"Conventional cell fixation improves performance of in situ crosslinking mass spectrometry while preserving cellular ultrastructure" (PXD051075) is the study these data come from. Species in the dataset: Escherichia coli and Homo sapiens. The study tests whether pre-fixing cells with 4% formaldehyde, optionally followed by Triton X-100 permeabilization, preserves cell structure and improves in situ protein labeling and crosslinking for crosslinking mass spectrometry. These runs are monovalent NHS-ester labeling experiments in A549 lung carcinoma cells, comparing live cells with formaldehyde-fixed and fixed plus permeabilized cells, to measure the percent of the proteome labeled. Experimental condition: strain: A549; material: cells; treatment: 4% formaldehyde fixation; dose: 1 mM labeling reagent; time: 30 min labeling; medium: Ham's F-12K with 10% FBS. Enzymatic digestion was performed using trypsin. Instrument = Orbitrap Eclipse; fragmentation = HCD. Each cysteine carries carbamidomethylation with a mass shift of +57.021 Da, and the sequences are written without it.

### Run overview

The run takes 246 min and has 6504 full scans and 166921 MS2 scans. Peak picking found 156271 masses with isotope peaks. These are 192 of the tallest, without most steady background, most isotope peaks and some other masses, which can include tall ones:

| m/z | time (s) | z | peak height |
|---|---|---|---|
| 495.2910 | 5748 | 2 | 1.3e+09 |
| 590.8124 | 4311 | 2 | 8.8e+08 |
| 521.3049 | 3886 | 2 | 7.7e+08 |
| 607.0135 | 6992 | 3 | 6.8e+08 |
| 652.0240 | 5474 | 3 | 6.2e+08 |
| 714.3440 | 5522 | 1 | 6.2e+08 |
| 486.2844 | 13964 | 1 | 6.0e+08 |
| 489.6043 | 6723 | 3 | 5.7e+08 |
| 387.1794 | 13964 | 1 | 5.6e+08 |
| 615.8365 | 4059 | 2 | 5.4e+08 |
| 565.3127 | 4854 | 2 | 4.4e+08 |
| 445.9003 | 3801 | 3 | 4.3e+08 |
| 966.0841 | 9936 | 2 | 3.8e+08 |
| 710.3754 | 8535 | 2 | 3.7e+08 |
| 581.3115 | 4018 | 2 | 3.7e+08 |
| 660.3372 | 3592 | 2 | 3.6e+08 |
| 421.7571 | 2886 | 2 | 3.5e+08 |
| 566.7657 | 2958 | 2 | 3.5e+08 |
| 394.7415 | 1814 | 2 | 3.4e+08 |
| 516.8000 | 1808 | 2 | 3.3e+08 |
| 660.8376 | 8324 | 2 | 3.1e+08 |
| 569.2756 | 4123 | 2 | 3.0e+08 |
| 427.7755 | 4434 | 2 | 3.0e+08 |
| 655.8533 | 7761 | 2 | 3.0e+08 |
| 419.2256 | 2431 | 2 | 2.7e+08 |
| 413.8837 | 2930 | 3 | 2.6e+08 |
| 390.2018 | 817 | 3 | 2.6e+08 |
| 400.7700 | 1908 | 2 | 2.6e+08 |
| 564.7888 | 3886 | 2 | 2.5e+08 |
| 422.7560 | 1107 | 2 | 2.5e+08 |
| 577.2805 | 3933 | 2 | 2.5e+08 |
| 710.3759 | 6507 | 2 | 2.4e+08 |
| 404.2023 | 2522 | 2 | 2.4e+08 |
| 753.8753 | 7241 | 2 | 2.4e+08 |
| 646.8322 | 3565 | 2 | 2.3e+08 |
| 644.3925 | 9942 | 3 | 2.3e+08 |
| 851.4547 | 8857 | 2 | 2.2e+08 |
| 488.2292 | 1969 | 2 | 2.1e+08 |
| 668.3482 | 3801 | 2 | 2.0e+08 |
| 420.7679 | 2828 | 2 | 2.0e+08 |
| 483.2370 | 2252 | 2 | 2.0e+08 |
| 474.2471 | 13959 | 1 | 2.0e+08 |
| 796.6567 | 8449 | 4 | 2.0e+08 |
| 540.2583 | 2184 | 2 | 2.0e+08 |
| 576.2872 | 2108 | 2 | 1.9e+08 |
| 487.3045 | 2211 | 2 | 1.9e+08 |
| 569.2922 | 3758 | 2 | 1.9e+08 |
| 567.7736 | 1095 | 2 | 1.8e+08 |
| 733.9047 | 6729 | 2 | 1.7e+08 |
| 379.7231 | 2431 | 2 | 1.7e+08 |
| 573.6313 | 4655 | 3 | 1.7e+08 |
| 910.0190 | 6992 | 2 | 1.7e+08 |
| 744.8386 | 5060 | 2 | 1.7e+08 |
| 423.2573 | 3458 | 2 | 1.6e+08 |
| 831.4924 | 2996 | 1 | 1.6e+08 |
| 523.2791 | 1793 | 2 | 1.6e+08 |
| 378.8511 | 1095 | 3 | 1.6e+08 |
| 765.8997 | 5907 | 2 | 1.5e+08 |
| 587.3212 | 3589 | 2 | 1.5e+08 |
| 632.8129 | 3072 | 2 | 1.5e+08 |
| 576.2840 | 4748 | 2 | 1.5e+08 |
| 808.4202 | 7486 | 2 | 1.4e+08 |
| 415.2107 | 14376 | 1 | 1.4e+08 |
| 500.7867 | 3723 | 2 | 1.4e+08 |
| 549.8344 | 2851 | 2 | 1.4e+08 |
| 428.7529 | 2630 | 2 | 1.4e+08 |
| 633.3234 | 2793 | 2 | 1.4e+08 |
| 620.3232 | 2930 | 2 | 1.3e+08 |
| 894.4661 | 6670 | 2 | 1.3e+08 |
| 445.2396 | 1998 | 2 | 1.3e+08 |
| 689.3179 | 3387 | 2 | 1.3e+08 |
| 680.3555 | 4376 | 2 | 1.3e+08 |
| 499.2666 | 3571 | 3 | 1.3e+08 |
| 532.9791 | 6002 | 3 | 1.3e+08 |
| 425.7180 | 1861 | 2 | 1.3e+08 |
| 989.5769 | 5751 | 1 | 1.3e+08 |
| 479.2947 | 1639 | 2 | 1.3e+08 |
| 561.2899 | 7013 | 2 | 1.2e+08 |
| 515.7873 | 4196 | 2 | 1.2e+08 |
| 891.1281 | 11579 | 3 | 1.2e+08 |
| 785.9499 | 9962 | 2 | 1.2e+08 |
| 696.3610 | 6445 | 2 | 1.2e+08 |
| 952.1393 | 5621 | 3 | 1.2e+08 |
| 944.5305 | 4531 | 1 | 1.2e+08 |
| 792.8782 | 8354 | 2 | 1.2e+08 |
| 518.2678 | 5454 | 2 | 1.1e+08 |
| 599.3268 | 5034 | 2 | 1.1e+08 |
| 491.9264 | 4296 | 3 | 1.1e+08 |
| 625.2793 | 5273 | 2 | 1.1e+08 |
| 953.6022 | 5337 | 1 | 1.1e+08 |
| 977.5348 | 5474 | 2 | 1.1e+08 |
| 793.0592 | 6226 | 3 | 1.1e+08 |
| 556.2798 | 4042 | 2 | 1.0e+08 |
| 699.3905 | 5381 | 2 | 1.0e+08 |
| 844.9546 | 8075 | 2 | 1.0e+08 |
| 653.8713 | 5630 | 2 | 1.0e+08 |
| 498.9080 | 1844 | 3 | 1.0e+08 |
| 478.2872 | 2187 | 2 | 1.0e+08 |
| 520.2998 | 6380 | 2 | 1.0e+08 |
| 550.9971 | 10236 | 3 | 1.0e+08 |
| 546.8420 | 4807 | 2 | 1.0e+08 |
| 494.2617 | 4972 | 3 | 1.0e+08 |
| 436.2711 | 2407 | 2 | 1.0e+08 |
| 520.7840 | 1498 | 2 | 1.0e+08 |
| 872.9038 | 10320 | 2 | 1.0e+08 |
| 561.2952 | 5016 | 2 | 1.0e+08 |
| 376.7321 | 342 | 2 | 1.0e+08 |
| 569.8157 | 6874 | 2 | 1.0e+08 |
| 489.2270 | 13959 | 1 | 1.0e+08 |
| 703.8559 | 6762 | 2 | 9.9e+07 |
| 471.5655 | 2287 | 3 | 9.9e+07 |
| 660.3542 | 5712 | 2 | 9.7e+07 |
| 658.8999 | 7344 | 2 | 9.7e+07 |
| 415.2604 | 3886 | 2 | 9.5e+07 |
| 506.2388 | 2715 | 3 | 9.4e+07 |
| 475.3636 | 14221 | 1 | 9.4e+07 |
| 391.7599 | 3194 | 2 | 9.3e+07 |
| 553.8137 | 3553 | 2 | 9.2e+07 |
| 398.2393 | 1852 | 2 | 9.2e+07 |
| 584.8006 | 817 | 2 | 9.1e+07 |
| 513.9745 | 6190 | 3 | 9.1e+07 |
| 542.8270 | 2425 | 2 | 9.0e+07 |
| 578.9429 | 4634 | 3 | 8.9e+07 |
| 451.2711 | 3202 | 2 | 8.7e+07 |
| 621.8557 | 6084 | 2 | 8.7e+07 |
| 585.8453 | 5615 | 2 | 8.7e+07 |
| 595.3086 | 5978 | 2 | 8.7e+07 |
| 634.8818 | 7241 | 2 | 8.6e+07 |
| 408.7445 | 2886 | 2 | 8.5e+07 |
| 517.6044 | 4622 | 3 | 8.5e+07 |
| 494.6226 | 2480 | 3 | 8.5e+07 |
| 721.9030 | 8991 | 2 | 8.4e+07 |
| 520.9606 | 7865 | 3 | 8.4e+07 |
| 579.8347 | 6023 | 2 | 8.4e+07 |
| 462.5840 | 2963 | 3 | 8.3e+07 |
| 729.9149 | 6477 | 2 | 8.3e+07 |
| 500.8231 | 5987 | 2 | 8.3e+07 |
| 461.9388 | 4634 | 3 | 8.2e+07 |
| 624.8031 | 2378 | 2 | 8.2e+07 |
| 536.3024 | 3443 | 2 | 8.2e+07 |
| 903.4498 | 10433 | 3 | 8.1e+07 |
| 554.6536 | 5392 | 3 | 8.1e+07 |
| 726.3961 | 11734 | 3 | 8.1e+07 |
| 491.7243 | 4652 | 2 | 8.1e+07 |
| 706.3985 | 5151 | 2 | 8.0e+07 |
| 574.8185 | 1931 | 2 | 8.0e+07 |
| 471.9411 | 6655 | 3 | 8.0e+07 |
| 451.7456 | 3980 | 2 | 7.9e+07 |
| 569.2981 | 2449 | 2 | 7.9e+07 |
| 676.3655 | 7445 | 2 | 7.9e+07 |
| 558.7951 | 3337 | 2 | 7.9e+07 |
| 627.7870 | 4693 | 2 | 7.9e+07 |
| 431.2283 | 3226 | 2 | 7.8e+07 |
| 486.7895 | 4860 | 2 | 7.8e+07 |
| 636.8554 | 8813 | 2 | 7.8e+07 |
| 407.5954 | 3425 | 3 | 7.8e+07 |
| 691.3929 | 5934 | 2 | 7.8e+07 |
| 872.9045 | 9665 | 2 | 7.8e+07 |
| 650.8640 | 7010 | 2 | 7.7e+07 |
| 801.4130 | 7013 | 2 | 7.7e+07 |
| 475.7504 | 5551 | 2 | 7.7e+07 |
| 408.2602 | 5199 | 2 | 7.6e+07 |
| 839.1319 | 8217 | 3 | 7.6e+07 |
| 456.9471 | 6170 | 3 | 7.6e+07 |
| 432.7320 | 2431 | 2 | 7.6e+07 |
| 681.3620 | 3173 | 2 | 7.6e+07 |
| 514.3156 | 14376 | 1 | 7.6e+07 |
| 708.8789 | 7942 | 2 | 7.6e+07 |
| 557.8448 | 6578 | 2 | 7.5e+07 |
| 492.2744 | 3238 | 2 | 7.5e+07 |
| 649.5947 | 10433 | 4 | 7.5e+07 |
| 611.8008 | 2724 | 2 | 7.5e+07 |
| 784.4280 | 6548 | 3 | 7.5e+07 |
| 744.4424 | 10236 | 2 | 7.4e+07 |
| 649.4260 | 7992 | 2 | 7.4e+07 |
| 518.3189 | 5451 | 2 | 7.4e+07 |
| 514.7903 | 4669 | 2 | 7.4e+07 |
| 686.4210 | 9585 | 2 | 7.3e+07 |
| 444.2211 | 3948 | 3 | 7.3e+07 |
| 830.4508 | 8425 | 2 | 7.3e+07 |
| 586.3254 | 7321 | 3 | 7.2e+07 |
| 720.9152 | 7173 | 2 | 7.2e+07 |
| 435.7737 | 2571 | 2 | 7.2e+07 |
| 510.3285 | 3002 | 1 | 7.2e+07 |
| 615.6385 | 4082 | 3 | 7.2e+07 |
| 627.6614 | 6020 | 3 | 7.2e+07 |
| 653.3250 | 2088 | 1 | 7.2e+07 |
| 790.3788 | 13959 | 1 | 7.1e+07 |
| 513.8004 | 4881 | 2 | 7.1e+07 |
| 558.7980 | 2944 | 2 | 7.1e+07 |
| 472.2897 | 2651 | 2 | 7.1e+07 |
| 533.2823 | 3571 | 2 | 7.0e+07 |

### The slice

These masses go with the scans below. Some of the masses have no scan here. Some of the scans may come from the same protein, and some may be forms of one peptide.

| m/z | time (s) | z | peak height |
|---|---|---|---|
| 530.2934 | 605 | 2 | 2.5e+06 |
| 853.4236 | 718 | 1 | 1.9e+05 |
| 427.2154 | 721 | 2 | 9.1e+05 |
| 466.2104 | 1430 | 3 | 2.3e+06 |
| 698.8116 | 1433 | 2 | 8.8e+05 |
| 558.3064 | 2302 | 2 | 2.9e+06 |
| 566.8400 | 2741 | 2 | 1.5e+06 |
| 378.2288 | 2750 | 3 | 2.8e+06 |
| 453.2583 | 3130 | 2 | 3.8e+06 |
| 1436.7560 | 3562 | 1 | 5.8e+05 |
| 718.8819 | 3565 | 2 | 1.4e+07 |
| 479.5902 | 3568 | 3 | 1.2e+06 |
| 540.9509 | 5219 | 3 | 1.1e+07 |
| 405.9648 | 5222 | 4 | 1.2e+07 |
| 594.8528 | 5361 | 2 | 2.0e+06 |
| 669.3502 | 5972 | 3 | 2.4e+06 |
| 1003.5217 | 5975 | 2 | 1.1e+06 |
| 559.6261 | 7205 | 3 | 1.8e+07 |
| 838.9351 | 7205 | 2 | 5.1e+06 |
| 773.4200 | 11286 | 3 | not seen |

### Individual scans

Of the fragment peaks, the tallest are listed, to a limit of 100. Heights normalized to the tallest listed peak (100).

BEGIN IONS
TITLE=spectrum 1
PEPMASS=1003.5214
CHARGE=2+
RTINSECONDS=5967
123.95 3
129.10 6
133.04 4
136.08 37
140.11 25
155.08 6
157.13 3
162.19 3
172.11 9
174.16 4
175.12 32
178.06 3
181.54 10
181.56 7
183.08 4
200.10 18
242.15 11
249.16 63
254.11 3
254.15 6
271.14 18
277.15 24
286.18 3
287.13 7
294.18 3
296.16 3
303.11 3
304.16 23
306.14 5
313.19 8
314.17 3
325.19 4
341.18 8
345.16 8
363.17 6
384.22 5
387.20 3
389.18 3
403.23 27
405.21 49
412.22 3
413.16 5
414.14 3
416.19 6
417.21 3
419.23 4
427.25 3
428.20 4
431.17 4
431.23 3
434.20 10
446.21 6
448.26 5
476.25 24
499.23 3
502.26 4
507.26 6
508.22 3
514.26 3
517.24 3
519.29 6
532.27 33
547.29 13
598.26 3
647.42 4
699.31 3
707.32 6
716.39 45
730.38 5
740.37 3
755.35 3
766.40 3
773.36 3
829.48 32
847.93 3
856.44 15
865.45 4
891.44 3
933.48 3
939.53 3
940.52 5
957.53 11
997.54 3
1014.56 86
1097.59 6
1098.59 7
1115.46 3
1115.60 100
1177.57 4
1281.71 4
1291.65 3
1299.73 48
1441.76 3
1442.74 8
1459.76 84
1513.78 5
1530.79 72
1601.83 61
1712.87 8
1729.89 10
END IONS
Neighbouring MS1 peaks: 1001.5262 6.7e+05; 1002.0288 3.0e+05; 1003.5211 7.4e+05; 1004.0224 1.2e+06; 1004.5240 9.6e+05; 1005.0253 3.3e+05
Sequences that fit: {"YIQAACK(+56.03)TGQIK(+56.03)EVER": 0.90}
From: Clathrin heavy chain 1 (CLTC, Q00610) (or a close relative)
Annotated peaks: C(cam) immonium = 133.04; Y immonium = 136.08; int QA-CO = 172.11; y1 = 175.12; int QA = 200.10; int IQ = 242.15; a2 = 249.16; int QAA = 271.14; b2 = 277.15; int K(+56.03)T = 286.18; y2-NH3 = 287.13; int K(+56.03)E-H2O = 296.16; int AAC = 303.11; y2 = 304.16; int IQA = 313.19; int K(+56.03)E = 314.17; int CK(+56.03) = 345.16; int IQAA = 384.22; b3-H2O = 387.20; y3 = 403.23; b3 = 405.21; int ACK(+56.03) = 416.19; int IK(+56.03)E = 427.25; int CK(+56.03)T-H2O = 428.20; int QAAC = 431.17; int CK(+56.03)T = 446.21; a4 = 448.26; b4 = 476.25; y4-H2O = 514.26; int ACK(+56.03)T = 517.24; a5 = 519.29; y4 = 532.27; b5 = 547.29; b6 = 707.32; y5 = 716.39; y11++ = 730.38; y6 = 829.48; y14-H2O++ = 856.44; y14++ = 865.45; b7 = 891.44; y7-H2O = 939.53; y7-NH3 = 940.52; y7 = 957.53; y8-NH3 = 997.54; y8 = 1014.56; y9-H2O = 1097.59; y9-H2O isotope = 1098.59; y9 = 1115.60; b10 = 1177.57; y10-H2O = 1281.71; y10 = 1299.73; y11-NH3 = 1442.74; y11 = 1459.76; y12-NH3 = 1513.78; y12 = 1530.79; y13 = 1601.83; y14-NH3 = 1712.87; y14 = 1729.89

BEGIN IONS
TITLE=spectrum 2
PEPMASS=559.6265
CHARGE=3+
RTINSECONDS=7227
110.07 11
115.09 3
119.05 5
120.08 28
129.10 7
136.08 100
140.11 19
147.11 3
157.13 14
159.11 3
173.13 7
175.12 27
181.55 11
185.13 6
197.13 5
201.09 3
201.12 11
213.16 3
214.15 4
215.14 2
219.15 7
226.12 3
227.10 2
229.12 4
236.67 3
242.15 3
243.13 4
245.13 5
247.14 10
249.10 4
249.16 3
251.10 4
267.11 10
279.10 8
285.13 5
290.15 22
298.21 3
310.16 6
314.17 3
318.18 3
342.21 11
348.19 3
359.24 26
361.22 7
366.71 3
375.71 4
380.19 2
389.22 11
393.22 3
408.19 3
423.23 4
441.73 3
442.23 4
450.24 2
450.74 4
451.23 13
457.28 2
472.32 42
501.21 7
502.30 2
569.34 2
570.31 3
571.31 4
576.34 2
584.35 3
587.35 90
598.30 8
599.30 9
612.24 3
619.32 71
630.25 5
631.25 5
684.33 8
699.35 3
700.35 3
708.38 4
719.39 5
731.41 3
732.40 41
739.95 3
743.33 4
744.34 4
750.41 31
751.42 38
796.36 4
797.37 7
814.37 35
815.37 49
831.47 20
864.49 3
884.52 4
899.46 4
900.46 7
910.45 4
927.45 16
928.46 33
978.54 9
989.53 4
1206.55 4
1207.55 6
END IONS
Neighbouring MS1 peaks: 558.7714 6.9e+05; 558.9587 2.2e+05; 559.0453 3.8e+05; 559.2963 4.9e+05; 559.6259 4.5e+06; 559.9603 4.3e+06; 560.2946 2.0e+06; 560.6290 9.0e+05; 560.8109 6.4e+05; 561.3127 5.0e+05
Sequences that fit: {"ALEHFTDLYDIK(+56.03)R": 0.90}
From: Clathrin heavy chain 1 (CLTC, Q00610)
Annotated peaks: H immonium = 110.07; F immonium = 120.08; Y immonium = 136.08; a2 = 157.13; y1 = 175.12; b2 = 185.13; int DL-CO = 201.12; int LE-CO = 215.14; b4++ = 226.12; int DL = 229.12; y3++ = 236.67; int LE = 243.13; int EH-H2O = 249.10; int YD-CO = 251.10; int EH = 267.11; int YD = 279.10; int HF = 285.13; int IK(+56.03) = 298.21; b3 = 314.17; y2-NH3 = 342.21; y2 = 359.24; y5-H2O++ = 366.71; y5++ = 375.71; int LEH = 380.19; a4 = 423.23; b4 = 451.23; y3 = 472.32; int HFTD = 501.21; y4-H2O = 569.34; a5 = 570.31; y4 = 587.35; b5 = 598.30; b6 = 699.35; y5-H2O = 732.40; y5 = 750.41; b7-H2O = 796.36; b7 = 814.37; a8 = 899.46; b8 = 927.45

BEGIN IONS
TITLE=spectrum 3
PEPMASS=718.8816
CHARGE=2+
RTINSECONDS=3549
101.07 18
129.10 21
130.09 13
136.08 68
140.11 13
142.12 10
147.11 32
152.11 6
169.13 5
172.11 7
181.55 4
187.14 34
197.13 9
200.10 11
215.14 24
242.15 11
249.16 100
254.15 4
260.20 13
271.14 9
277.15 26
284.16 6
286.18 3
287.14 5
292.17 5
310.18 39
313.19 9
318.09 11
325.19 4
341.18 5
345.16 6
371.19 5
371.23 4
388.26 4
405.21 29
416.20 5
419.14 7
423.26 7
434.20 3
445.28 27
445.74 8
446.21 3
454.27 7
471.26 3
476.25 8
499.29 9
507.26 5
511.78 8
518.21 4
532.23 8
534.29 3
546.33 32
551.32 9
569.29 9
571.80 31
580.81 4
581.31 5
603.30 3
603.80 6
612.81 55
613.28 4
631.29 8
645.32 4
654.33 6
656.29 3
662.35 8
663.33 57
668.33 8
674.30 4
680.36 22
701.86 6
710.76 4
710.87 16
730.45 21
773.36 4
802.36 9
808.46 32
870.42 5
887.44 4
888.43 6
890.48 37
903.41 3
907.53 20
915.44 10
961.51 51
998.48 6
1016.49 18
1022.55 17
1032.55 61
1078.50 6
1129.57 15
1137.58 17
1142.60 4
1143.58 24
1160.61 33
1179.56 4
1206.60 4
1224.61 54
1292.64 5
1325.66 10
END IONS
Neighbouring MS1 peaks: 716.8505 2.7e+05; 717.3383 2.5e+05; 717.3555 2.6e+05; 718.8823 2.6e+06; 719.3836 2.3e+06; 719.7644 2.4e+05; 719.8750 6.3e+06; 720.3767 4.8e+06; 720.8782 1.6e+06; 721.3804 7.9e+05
Compared with scan 1, this peptide measures about 569.28 Da lighter. The peaks in common include that scan's b2, b3 and b4. Moved by the same mass: that scan's y5 to 147.11 (y1 here), y6 to 260.20 (y2 here), y7 to 388.26 (y3 here), y8 to 445.28 (y4 here), y9 to 546.33 (y5 here).
Sequences that fit: {"YIQAACK(+56.03)TGQIK": 0.90}
From: Clathrin heavy chain 1 (CLTC, Q00610) (or a close relative)
Annotated peaks: Q immonium = 101.07; y1-H2O = 129.10; y1-NH3 = 130.09; Y immonium = 136.08; y1 = 147.11; int QA-CO = 172.11; int QA = 200.10; int IQ = 242.15; a2 = 249.16; y2 = 260.20; int QAA = 271.14; b2 = 277.15; int K(+56.03)T = 286.18; int TGQ = 287.14; int IQA = 313.19; int CK(+56.03) = 345.16; y3-NH3 = 371.23; y3 = 388.26; b3 = 405.21; int ACK(+56.03) = 416.20; y4 = 445.28; y7++ = 445.74; int CK(+56.03)T = 446.21; int K(+56.03)TGQ = 471.26; b4 = 476.25; y5 = 546.33; y10-H2O++ = 571.80; y10++ = 580.81; y10++ isotope = 581.31; y6 = 730.45; y7 = 890.48; y8 = 961.51; y9 = 1032.55; y10-H2O = 1142.60; y10-NH3 = 1143.58; y10 = 1160.61

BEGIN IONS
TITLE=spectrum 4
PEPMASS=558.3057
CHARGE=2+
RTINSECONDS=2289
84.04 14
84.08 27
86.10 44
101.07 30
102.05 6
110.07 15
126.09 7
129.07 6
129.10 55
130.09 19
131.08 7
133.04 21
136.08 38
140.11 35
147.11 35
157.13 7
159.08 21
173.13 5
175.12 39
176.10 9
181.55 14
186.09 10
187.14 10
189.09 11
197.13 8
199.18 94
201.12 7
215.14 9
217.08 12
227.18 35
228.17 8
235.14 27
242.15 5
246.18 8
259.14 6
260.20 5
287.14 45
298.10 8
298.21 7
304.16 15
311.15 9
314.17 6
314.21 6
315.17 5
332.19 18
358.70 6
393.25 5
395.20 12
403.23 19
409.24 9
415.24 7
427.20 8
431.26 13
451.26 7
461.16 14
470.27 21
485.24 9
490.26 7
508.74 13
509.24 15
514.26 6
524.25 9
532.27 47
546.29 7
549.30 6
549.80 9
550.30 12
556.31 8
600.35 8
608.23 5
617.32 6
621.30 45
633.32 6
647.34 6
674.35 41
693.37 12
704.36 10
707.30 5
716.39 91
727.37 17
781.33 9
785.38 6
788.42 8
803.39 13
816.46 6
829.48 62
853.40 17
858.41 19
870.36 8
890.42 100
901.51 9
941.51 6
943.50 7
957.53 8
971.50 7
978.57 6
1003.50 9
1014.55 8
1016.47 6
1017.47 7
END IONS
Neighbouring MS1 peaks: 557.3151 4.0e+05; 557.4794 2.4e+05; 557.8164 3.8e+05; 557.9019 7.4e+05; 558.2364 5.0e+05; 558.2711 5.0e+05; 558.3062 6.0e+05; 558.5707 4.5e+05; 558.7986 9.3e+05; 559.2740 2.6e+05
Relative to scan 1, the neutral mass is about 890.43 Da lighter. The peaks in common include scan 1's y1, y2, y3, y4, y5, y6, y7 and y8. Moved by the same mass: scan 1's b10 to 287.14 (b3 here).
Sequences that fit: {"TGQIK(+56.03)EVER": 0.90}
From: Clathrin heavy chain 1 (CLTC, Q00610) (or a close relative)
Annotated peaks: E-H2O immonium = 84.04; L/I immonium = 86.10; Q immonium = 101.07; E immonium = 102.05; a2 = 131.08; b2 = 159.08; y1 = 175.12; a3 = 259.14; b3 = 287.14; y2 = 304.16; y5++ = 358.70; y3 = 403.23; y6++ = 415.24; y7-H2O++ = 470.27; y4-H2O = 514.26; y4 = 532.27; prec-H2O++ = 549.30; y5 = 716.39; y6 = 829.48; y7 = 957.53; y8 = 1014.55

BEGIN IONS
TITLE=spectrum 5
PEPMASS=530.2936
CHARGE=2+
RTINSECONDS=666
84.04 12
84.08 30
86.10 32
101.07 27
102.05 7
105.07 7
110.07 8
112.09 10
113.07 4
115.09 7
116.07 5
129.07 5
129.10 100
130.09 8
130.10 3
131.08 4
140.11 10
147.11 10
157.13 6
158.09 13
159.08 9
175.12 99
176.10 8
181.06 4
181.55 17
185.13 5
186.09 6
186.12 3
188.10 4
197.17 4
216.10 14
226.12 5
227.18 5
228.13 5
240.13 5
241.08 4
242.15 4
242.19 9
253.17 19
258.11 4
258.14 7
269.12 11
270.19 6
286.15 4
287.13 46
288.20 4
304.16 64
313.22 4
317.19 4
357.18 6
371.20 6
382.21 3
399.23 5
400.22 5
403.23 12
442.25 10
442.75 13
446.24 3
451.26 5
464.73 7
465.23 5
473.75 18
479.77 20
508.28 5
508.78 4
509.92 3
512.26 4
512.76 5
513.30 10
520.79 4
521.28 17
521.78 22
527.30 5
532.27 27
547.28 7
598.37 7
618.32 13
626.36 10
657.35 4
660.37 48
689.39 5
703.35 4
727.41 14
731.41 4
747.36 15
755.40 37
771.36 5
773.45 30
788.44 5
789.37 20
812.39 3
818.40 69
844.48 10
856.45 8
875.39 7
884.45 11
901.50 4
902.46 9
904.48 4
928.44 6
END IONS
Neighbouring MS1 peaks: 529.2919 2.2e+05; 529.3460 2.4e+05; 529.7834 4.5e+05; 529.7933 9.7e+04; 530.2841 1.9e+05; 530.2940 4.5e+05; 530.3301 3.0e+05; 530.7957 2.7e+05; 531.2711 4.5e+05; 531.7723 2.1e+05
Relative to scan 4, the neutral mass is about 56.02 Da lighter. The peaks in common include scan 4's b2, b3, y1, y2, y3 and y4. Shifted by that mass: that scan's y5 to 660.37, y6 to 773.45, y7 to 901.50.
Sequences that fit: {"TGQIKEVER": 0.99}
From: Clathrin heavy chain 1 (CLTC, Q00610) (or a close relative)
Annotated peaks: E-H2O immonium = 84.04; K-NH3 immonium = 84.08; L/I immonium = 86.10; Q immonium = 101.07; E immonium = 102.05; R-NH3 immonium = 112.09; a2 = 131.08; y1-NH3 = 158.09; b2 = 159.08; y1 = 175.12; b3-H2O = 269.12; y2-H2O = 286.15; b3 = 287.13; y2 = 304.16; b4-H2O = 382.21; b4 = 400.22; y3 = 403.23; y7-H2O++ = 442.25; y7-NH3++ = 442.75; y7++ = 451.26; y8++ = 479.77; prec-H2O++ = 521.28; prec-NH3++ = 521.78; y4 = 532.27; b6 = 657.35; y5 = 660.37; y6 = 773.45; y7 = 901.50
Further peaks fit a co-eluting peptide: LKAEATEAAR [z=2] - b2 = 242.19; b3 = 313.22; y3 = 317.19; y4 = 446.24; b5 = 513.30; y5 = 547.28; y6 = 618.32; y7 = 747.36; y8 = 818.40

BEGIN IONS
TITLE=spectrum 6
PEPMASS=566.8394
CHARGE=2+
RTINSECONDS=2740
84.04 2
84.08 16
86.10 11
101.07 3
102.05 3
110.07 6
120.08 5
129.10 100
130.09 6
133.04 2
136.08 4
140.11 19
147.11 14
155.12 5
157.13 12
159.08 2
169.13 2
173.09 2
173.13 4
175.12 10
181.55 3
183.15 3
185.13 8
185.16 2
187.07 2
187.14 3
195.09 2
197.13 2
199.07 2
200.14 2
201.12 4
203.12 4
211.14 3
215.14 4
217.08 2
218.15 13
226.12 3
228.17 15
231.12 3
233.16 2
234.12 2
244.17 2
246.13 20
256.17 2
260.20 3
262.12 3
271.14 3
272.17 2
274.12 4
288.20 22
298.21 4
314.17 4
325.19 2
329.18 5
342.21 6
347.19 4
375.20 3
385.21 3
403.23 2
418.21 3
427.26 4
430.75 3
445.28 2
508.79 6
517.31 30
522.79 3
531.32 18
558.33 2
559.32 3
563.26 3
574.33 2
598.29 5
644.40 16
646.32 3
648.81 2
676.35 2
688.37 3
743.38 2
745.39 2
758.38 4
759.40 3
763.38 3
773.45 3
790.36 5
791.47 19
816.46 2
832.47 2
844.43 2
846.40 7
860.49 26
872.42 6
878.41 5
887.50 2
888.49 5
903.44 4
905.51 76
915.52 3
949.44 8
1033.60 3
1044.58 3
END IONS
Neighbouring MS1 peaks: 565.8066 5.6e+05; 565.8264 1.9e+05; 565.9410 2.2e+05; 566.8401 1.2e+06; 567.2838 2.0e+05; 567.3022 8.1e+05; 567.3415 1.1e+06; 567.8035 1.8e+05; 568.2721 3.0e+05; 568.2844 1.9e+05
Sequences that fit: {"VKNFLK(+56.03)EAK": 0.90}
From: Clathrin heavy chain 1 (CLTC, Q00610) (or a close relative)
Annotated peaks: E-H2O immonium = 84.04; K-NH3 immonium = 84.08; L/I immonium = 86.10; E immonium = 102.05; F immonium = 120.08; y1-H2O = 129.10; y1-NH3 = 130.09; y1 = 147.11; y2-H2O = 200.14; y2-NH3 = 201.12; b2-NH3 = 211.14; y2 = 218.15; b2 = 228.17; b3-NH3 = 325.19; y3-H2O = 329.18; b3 = 342.21; y3 = 347.19; int NFL = 375.20; int K(+56.03)EA = 385.21; int LK(+56.03)E = 427.26; int FLK(+56.03) = 445.28; y8-NH3++ = 508.79; y8++ = 517.31; y4 = 531.32; prec-NH3++ = 558.33; int NFLK(+56.03) = 559.32; int FLK(+56.03)E = 574.33; y5 = 644.40; y6-H2O = 773.45; y6 = 791.47; y7-H2O = 887.50; y7-NH3 = 888.49; y7 = 905.51; b7 = 915.52; y8 = 1033.60

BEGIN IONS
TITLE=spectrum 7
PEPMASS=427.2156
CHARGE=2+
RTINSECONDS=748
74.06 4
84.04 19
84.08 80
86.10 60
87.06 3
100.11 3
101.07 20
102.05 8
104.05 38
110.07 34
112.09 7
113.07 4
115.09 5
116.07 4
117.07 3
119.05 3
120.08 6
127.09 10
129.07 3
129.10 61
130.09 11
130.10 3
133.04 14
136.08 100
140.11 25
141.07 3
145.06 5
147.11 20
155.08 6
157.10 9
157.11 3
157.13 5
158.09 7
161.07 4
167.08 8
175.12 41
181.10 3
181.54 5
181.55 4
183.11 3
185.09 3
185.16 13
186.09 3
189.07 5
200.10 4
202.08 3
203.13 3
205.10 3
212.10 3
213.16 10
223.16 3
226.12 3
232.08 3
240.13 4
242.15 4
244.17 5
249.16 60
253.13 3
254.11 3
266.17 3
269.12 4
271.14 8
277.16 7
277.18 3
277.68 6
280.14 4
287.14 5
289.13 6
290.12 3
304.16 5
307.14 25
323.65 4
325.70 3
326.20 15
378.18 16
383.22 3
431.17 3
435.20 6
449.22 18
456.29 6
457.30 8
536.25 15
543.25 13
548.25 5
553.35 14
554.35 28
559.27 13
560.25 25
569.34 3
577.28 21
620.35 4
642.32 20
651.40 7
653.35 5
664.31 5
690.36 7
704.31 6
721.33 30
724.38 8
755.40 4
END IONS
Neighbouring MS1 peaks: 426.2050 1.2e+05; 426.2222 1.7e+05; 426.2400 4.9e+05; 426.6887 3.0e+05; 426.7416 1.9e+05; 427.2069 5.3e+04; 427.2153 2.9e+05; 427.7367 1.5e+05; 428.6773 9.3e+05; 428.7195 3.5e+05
Relative to scan 3, this peptide measures about 583.33 Da lighter. Shared peaks include scan 3's b2 and y1. Shifted by that mass: that scan's y7 to 307.14 (y2 here), y8 to 378.18 (y3 here), y9 to 449.22 (y4 here), y10 to 577.28 (y5 here).
Sequences that fit: {"YIQAACK": 0.99}
From: Clathrin heavy chain 1 (CLTC, Q00610) (or a close relative)
Annotated peaks: Q-NH3 immonium = 84.04; K-NH3 immonium = 84.08; L/I immonium = 86.10; Q immonium = 101.07; y1-H2O = 129.10; y1-NH3 = 130.09; C(cam) immonium = 133.04; Y immonium = 136.08; y1 = 147.11; a2 = 249.16; int QAA = 271.14; b2 = 277.16; y2-H2O = 289.13; y2-NH3 = 290.12; y2 = 307.14; y3 = 378.18; int QAAC = 431.17; y4 = 449.22; y5-NH3 = 560.25; y5 = 577.28; y6 = 690.36
Further peaks fit a co-eluting peptide: MGQTMER [z=2] - y1 = 175.12; b2 = 189.07; y2 = 304.16; y3 = 435.20; y4 = 536.25; y5 = 664.31; y6 = 721.33

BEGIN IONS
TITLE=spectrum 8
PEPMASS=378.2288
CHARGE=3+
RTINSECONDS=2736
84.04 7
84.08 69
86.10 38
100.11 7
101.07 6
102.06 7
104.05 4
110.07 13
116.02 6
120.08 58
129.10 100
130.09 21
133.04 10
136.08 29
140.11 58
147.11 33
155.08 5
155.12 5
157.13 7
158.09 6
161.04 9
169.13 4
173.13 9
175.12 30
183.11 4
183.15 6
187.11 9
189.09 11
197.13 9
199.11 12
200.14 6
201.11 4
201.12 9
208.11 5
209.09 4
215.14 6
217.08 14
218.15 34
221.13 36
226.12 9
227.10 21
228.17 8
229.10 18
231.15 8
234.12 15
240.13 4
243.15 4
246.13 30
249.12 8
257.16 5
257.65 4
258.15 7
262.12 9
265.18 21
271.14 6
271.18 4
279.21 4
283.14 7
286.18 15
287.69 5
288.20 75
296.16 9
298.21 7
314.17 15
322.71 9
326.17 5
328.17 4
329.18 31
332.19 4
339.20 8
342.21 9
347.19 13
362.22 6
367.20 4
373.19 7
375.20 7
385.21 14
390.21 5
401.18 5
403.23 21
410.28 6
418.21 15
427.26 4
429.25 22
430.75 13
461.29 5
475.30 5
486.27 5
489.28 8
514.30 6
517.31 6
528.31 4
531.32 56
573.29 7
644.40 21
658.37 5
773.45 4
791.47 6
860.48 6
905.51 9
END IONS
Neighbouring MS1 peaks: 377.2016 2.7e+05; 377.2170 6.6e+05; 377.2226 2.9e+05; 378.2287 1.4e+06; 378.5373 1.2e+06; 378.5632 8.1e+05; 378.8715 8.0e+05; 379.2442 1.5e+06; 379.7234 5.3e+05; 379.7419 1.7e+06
The same neutral mass as scan 6, at another charge and at about the same time. Shared peaks include that scan's y1, y2, y3, y4, y5, y6, y7 and y8++.
Sequences that fit: {"VKNFLK(+56.03)EAK": 0.90}
From: Clathrin heavy chain 1 (CLTC, Q00610) (or a close relative)
Annotated peaks: E-H2O immonium = 84.04; K-NH3 immonium = 84.08; L/I immonium = 86.10; E immonium = 102.06; F immonium = 120.08; y1-H2O = 129.10; y1-NH3 = 130.09; y1 = 147.11; y2-H2O = 200.14; y2-NH3 = 201.12; y2 = 218.15; b2 = 228.17; y3-H2O = 329.18; b3 = 342.21; y3 = 347.19; int K(+56.03)EA-H2O = 367.20; int NFL = 375.20; int K(+56.03)EA = 385.21; int KNF = 390.21; int LK(+56.03)E = 427.26; a4 = 461.29; b4 = 489.28; y8++ = 517.31; y4 = 531.32; y5 = 644.40; y6-H2O = 773.45; y6 = 791.47; y7 = 905.51

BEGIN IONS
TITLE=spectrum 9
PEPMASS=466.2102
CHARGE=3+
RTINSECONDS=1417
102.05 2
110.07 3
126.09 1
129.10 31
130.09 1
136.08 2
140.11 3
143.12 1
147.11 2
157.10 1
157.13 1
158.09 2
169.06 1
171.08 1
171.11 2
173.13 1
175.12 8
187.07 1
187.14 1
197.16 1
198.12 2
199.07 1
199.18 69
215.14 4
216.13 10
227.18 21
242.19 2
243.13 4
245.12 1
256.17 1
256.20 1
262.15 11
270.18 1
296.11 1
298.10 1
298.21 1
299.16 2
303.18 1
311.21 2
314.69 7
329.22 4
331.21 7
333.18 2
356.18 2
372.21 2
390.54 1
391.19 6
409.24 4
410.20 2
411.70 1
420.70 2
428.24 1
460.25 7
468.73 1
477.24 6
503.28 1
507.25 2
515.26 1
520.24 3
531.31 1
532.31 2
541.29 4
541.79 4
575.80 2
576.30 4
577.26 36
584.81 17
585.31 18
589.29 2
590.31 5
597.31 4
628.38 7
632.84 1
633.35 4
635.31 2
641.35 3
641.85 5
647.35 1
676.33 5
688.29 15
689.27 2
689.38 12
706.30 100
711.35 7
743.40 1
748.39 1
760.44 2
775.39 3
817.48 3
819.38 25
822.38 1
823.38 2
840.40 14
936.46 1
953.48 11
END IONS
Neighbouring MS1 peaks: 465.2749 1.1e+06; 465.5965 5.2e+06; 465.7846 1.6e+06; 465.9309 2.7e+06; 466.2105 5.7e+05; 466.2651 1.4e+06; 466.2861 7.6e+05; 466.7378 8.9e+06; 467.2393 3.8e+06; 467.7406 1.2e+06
Sequences that fit: {"ESNCYDPERVK": 0.90}
From: Clathrin heavy chain 1 (CLTC, Q00610)
Annotated peaks: a1 = 102.05; y1-H2O = 129.10; y1-NH3 = 130.09; Y immonium = 136.08; y1 = 147.11; b2-H2O = 199.07; y5++ = 314.69; y6++ = 372.21; y5 = 628.38; y6 = 743.40
Further peaks fit a co-eluting peptide: IISKIENHEGVR [z=3] - y1 = 175.12; b2 = 227.18; y3 = 331.21; y4 = 460.25; y5 = 597.31; y6 = 711.35; y7 = 840.40; y8 = 953.48

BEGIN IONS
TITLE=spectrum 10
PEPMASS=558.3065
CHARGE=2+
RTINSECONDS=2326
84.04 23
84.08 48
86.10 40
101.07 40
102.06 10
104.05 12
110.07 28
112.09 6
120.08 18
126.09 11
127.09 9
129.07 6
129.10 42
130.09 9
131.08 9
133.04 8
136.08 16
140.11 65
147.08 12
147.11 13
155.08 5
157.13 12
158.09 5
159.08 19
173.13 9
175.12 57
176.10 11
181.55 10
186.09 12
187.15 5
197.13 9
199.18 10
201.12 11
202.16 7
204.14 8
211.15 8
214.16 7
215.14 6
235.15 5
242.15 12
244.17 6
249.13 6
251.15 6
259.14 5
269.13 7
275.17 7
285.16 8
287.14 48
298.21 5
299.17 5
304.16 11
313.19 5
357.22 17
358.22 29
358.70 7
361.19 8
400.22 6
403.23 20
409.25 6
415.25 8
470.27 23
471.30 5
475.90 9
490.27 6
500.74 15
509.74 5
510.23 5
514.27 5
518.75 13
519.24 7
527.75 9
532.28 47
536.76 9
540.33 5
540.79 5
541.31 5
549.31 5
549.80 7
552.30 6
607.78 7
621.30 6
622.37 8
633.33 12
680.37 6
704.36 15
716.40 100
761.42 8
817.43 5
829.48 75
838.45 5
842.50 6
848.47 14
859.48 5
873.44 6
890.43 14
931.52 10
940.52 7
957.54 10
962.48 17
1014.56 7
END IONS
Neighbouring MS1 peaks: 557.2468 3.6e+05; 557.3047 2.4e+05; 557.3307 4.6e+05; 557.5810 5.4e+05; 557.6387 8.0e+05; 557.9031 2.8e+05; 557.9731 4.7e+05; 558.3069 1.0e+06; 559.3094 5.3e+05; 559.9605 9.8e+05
The same precursor as scan 4. Shared peaks include that scan's y3, y4, y5, y5++, y6, y6++, y7 and y8.
Sequences that fit: {"TGQIK(+56.03)EVER": 0.90}
From: Clathrin heavy chain 1 (CLTC, Q00610) (or a close relative)
Annotated peaks: E-H2O immonium = 84.04; L/I immonium = 86.10; Q immonium = 101.07; E immonium = 102.06; R-NH3 immonium = 112.09; a2 = 131.08; y1-NH3 = 158.09; b2 = 159.08; y1 = 175.12; a3 = 259.14; b3-H2O = 269.13; b3 = 287.14; int GQI = 299.17; y2 = 304.16; y5++ = 358.70; b4 = 400.22; y3 = 403.23; y6++ = 415.25; y7-H2O++ = 470.27; y4-H2O = 514.27; y4 = 532.28; prec-H2O++ = 549.31; prec-NH3++ = 549.80; y5 = 716.40; y6 = 829.48; y7-NH3 = 940.52; y7 = 957.54; y8 = 1014.56

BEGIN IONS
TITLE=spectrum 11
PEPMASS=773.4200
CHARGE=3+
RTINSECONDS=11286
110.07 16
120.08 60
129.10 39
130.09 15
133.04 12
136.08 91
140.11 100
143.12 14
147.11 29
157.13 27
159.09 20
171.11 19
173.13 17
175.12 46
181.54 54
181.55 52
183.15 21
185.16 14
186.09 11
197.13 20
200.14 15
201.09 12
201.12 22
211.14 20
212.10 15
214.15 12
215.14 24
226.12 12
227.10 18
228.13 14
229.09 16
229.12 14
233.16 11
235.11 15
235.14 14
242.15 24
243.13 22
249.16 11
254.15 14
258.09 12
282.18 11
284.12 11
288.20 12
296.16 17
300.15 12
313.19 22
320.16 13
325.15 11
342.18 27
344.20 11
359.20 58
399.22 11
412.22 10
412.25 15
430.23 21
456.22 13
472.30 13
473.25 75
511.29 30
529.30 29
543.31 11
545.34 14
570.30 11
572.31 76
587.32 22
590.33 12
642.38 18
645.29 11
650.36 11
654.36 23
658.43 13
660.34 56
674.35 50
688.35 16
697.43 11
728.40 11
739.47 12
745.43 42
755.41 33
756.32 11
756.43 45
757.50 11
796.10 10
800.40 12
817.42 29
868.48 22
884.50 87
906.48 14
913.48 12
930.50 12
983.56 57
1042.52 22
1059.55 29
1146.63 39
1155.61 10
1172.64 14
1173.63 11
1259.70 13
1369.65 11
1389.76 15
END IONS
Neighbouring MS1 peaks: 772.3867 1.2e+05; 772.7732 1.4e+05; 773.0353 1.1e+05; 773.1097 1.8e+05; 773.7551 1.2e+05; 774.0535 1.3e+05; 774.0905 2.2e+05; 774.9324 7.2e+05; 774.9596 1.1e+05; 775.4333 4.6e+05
Sequences that fit: {"NNLQK(+56.03)YIEIYVQK(+56.03)VNPSR": 0.90}
From: Clathrin heavy chain 1 (CLTC, Q00610)
Annotated peaks: Y immonium = 136.08; y1 = 175.12; b2 = 229.09; b3-NH3 = 325.15; b3 = 342.18; y3 = 359.20; int VQK(+56.03) = 412.25; y4-NH3 = 456.22; y4 = 473.25; y5 = 572.31; b5 = 654.36; y6 = 756.43; b6-NH3 = 800.40; b6 = 817.42; y7 = 884.50; b7-NH3 = 913.48; b7 = 930.50; y8 = 983.56; b8-NH3 = 1042.52; b8 = 1059.55; y9 = 1146.63; b9-NH3 = 1155.61; b9 = 1172.64; y10 = 1259.70

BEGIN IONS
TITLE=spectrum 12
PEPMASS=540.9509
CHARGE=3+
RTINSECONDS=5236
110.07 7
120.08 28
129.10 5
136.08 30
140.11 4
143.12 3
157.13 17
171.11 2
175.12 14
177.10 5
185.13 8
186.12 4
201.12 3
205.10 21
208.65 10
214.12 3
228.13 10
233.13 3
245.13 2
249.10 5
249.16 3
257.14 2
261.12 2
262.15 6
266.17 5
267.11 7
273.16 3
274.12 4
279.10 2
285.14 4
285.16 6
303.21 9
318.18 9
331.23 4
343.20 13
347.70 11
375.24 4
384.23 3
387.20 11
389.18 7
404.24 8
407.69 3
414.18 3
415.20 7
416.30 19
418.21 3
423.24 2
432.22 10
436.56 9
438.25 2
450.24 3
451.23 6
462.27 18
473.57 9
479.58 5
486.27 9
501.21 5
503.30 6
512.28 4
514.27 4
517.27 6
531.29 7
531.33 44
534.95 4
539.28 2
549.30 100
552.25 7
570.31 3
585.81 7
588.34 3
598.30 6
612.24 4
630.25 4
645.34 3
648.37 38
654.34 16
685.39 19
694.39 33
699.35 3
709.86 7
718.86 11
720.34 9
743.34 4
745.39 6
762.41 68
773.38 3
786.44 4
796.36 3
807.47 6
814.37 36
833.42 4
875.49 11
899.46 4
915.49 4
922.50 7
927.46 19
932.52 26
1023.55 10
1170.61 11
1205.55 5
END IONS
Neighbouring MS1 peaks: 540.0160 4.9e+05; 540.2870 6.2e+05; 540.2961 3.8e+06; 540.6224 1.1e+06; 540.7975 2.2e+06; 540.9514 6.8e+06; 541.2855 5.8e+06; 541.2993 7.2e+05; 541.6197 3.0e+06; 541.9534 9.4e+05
Against scan 2, this peptide measures about 56.03 Da lighter. The peaks in common include scan 2's b2, b4, b5, b6, b7, b8 and y1. Moved by the same mass, divided by the ion's charge: scan 2's y2 to 303.21, y3 to 416.30, y3++ to 208.65, y4 to 531.33, y5 to 694.39.
Sequences that fit: {"ALEHFTDLYDIKR": 0.99}
From: Clathrin heavy chain 1 (CLTC, Q00610)
Annotated peaks: H immonium = 110.07; F immonium = 120.08; Y immonium = 136.08; a2 = 157.13; y1 = 175.12; b2 = 185.13; y3++ = 208.65; int EH-H2O = 249.10; int HF-CO = 257.14; y4++ = 266.17; int EH = 267.11; int YD = 279.10; int HF = 285.14; y2 = 303.21; y5++ = 347.70; y6++ = 404.24; b7++ = 407.69; int EHF = 414.18; y3 = 416.30; a4 = 423.24; y10+++ = 436.56; b4 = 451.23; y11+++ = 479.58; int HFTD = 501.21; y8++ = 512.28; y12+++ = 517.27; y4 = 531.33; prec-H2O+++ = 534.95; a5 = 570.31; y9++ = 585.81; b5 = 598.30; y10-H2O++ = 645.34; y10++ = 654.34; y5 = 694.39; b6 = 699.35; y11-H2O++ = 709.86; y11++ = 718.86; b7-H2O = 796.36; y6 = 807.47; b7 = 814.37; a8 = 899.46; y7 = 922.50; b8 = 927.46; y8 = 1023.55; y9 = 1170.61; b10 = 1205.55
Further peaks fit a co-eluting peptide: FGLNVSSISR [z=2] - b2 = 205.10; y2 = 262.15; b3 = 318.18; y3 = 375.24; b4 = 432.22; y4 = 462.27; b5 = 531.29; y5 = 549.30; y6 = 648.37; y7 = 762.41; y8 = 875.49; y9 = 932.52

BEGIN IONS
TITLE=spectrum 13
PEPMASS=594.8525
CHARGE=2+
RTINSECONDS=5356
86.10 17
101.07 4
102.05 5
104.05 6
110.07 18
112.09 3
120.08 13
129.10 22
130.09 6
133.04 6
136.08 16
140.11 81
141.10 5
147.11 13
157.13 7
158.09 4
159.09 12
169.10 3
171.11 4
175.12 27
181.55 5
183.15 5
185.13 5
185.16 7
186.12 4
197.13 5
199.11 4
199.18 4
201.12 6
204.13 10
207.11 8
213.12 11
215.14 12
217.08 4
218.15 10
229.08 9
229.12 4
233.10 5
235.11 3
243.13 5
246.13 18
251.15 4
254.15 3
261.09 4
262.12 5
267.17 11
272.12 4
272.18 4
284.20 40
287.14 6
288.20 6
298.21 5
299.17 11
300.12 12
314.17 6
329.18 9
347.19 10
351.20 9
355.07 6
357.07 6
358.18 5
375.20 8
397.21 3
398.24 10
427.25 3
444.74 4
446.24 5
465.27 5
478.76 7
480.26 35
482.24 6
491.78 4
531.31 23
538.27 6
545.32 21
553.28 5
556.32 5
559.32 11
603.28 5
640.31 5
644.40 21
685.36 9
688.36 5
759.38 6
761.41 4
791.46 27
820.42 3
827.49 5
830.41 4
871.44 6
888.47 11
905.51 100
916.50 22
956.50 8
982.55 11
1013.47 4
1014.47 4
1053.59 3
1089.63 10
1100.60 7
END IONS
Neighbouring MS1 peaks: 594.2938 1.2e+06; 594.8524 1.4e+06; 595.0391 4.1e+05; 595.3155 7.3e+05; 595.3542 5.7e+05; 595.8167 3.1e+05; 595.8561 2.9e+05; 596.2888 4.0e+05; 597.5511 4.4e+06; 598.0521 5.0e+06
Compared with scan 8, the neutral mass is about 56.03 Da heavier. The peaks in common include scan 8's y1, y2, y3, y4, y5, y6 and y7. Shifted by that mass: that scan's b2 to 284.20, b3 to 398.24.
Sequences that fit: {"VK(+56.03)NFLK(+56.03)EAK": 0.90}
From: Clathrin heavy chain 1 (CLTC, Q00610) (or a close relative)
Annotated peaks: L/I immonium = 86.10; E immonium = 102.05; F immonium = 120.08; y1-H2O = 129.10; y1-NH3 = 130.09; y1 = 147.11; y2-NH3 = 201.12; y2 = 218.15; b2-NH3 = 267.17; b2 = 284.20; y3-H2O = 329.18; y3 = 347.19; int NFL = 375.20; b3 = 398.24; int LK(+56.03)E = 427.25; int K(+56.03)NF = 446.24; y4 = 531.31; int K(+56.03)NFL = 559.32; y5 = 644.40; y6 = 791.46; y7 = 905.51; y8 = 1089.63

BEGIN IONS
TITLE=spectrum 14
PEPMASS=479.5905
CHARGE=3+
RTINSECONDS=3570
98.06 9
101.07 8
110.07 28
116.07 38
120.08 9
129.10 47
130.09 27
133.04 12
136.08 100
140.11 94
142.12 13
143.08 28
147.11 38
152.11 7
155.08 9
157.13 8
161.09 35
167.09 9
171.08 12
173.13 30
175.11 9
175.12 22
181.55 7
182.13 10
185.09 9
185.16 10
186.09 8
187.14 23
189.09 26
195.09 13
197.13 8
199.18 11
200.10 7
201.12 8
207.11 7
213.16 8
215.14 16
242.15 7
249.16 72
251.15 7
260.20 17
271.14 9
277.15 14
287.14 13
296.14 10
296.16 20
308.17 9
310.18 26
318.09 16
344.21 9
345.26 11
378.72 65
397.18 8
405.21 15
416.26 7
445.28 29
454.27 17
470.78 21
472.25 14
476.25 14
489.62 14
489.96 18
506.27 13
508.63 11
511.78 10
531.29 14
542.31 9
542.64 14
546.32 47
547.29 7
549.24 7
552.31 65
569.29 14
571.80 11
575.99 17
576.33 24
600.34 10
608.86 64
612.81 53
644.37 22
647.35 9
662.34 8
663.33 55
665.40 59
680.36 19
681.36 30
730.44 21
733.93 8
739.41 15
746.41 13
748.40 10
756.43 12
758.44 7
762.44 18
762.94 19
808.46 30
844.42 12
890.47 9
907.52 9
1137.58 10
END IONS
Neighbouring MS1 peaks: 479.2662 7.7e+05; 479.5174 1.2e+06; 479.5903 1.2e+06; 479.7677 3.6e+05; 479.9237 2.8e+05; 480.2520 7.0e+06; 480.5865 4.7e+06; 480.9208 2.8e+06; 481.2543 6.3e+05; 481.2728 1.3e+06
Same neutral mass as scan 3, at another charge and at about the same time. Recurring here: that scan's b3, b4, y1, y2, y4, y5, y6 and y7.
Sequences that fit: {"YIQAACK(+56.03)TGQIK": 0.90}
From: Clathrin heavy chain 1 (CLTC, Q00610) (or a close relative)
Annotated peaks: Q immonium = 101.07; y1-H2O = 129.10; y1-NH3 = 130.09; C(cam) immonium = 133.04; Y immonium = 136.08; y1 = 147.11; a2 = 249.16; y2 = 260.20; int QAA = 271.14; b2 = 277.15; int TGQ = 287.14; b3 = 405.21; y4 = 445.28; y8-H2O++ = 472.25; b4 = 476.25; y5 = 546.32; b5 = 547.29; y10-H2O++ = 571.80; y6 = 730.44; y7 = 890.47

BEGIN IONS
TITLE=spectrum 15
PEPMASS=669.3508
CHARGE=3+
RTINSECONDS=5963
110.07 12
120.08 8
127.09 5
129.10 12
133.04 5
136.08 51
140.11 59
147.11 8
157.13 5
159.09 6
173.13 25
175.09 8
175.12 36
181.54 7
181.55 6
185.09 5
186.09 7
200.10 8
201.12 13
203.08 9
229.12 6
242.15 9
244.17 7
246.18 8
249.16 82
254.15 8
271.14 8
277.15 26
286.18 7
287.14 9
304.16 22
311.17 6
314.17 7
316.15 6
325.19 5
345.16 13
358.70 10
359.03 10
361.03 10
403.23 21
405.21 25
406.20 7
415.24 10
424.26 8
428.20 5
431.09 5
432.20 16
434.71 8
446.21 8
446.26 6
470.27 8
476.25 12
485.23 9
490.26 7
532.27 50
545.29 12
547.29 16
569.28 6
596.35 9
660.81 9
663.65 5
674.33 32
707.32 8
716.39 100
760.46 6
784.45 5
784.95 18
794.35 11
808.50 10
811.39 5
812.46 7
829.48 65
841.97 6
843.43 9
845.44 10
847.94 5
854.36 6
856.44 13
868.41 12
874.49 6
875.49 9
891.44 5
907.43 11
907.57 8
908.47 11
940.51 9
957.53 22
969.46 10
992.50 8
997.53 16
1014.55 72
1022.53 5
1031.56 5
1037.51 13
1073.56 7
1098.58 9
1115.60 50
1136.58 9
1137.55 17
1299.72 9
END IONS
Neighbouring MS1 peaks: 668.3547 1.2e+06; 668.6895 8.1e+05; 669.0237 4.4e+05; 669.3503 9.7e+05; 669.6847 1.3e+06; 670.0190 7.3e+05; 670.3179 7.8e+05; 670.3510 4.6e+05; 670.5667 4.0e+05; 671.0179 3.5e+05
Same neutral mass as scan 1, in a different charge state and at about the same time. The peaks in common include that scan's y3, y4, y5, y6, y7, y8, y9 and y10.
Sequences that fit: {"YIQAACK(+56.03)TGQIK(+56.03)EVER": 0.90}
From: Clathrin heavy chain 1 (CLTC, Q00610) (or a close relative)
Annotated peaks: C(cam) immonium = 133.04; Y immonium = 136.08; y1 = 175.12; int GQ = 186.09; int QA = 200.10; int EV-CO = 201.12; int EV = 229.12; int IQ = 242.15; a2 = 249.16; int QAA = 271.14; b2 = 277.15; int K(+56.03)T = 286.18; y2-NH3 = 287.14; y2 = 304.16; int K(+56.03)E = 314.17; int CK(+56.03) = 345.16; y5++ = 358.70; y3 = 403.23; b3 = 405.21; y6++ = 415.24; int CK(+56.03)T-H2O = 428.20; int CK(+56.03)T = 446.21; y7-H2O++ = 470.27; b4 = 476.25; y4 = 532.27; b5 = 547.29; b6 = 707.32; y5 = 716.39; y6 = 829.48; b14-NH3++ = 843.43; y14-H2O++ = 856.44; b7 = 891.44; y7-NH3 = 940.51; y7 = 957.53; b8 = 992.50; y8-NH3 = 997.53; y8 = 1014.55; y9-NH3 = 1098.58; y9 = 1115.60; y10 = 1299.72

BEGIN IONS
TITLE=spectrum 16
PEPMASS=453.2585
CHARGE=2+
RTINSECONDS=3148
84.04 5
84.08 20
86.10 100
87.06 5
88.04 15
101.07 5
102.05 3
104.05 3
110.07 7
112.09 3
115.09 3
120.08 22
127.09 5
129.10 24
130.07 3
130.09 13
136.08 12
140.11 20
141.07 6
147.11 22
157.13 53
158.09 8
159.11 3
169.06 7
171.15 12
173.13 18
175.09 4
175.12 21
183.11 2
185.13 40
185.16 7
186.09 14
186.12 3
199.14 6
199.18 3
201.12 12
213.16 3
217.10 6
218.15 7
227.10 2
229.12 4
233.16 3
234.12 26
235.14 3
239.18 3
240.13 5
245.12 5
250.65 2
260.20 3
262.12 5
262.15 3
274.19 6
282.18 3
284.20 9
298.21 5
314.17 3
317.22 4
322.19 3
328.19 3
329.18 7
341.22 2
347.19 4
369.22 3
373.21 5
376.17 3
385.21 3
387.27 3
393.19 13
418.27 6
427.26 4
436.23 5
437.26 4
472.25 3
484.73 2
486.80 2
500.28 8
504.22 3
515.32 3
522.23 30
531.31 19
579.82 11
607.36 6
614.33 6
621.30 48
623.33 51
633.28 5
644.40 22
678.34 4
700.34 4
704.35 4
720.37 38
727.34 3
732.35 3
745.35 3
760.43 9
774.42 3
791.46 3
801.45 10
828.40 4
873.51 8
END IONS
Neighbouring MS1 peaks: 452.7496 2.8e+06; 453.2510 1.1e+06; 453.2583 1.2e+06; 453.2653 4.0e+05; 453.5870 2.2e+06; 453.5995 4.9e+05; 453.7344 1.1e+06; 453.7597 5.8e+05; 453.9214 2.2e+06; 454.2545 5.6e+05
Relative to scan 6, this peptide measures about 227.16 Da lighter. Recurring here: that scan's y1, y2, y3, y4, y5 and y6.
Sequences that fit: {"NFLK(+56.03)EAK": 0.75}
From: Clathrin heavy chain 1 (CLTC, Q00610) (or a close relative), if the peptide is right
Annotated peaks: E-H2O immonium = 84.04; K-NH3 immonium = 84.08; L/I immonium = 86.10; a1 = 87.06; E immonium = 102.05; F immonium = 120.08; y1-H2O = 129.10; y1-NH3 = 130.09; y1 = 147.11; y2-NH3 = 201.12; y2 = 218.15; a2 = 234.12; b2 = 262.12; y3-H2O = 329.18; y3 = 347.19; int K(+56.03)EA = 385.21; int LK(+56.03)E = 427.26; y4 = 531.31; y5 = 644.40; y6 = 791.46

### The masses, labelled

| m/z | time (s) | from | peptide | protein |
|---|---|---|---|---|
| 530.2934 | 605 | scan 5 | TGQIKEVER | CLTC (or a close relative) |
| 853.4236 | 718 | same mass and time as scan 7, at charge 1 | YIQAACK | CLTC (or a close relative) |
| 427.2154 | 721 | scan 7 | YIQAACK | CLTC (or a close relative) |
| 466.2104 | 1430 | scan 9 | ESNCYDPERVK | CLTC |
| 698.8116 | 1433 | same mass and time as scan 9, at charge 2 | ESNCYDPERVK | CLTC |
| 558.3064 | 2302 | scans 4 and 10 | TGQIK(+56.03)EVER | CLTC (or a close relative) |
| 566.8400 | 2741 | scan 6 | VKNFLK(+56.03)EAK | CLTC (or a close relative) |
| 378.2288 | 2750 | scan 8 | VKNFLK(+56.03)EAK | CLTC (or a close relative) |
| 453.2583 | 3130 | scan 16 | NFLK(+56.03)EAK (uncertain) | CLTC (or a close relative), if the peptide is right |
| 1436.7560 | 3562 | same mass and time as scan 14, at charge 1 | YIQAACK(+56.03)TGQIK | CLTC (or a close relative) |
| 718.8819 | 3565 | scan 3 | YIQAACK(+56.03)TGQIK | CLTC (or a close relative) |
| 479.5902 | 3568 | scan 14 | YIQAACK(+56.03)TGQIK | CLTC (or a close relative) |
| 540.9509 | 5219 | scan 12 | ALEHFTDLYDIKR | CLTC |
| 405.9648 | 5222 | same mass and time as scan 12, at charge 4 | ALEHFTDLYDIKR | CLTC |
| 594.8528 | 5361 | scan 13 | VK(+56.03)NFLK(+56.03)EAK | CLTC (or a close relative) |
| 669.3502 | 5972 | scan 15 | YIQAACK(+56.03)TGQIK(+56.03)EVER | CLTC (or a close relative) |
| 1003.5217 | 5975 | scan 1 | YIQAACK(+56.03)TGQIK(+56.03)EVER | CLTC (or a close relative) |
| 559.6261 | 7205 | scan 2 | ALEHFTDLYDIK(+56.03)R | CLTC |
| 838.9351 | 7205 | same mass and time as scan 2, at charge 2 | ALEHFTDLYDIK(+56.03)R | CLTC |
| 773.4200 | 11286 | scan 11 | NNLQK(+56.03)YIEIYVQK(+56.03)VNPSR | CLTC |

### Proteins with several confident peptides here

- Scans 1, 2, 3, 4, 5, 6, 7, 8, 9, 10, 11, 12, 13, 14 and 15: 8 peptides of Clathrin heavy chain 1 (CLTC, Q00610). These scans cover residues 626-638, 731-746, 750-767 and 794-811 of its 1675 residues. 5 of the peptides could also come from a close relative. Scan 16 may belong here too.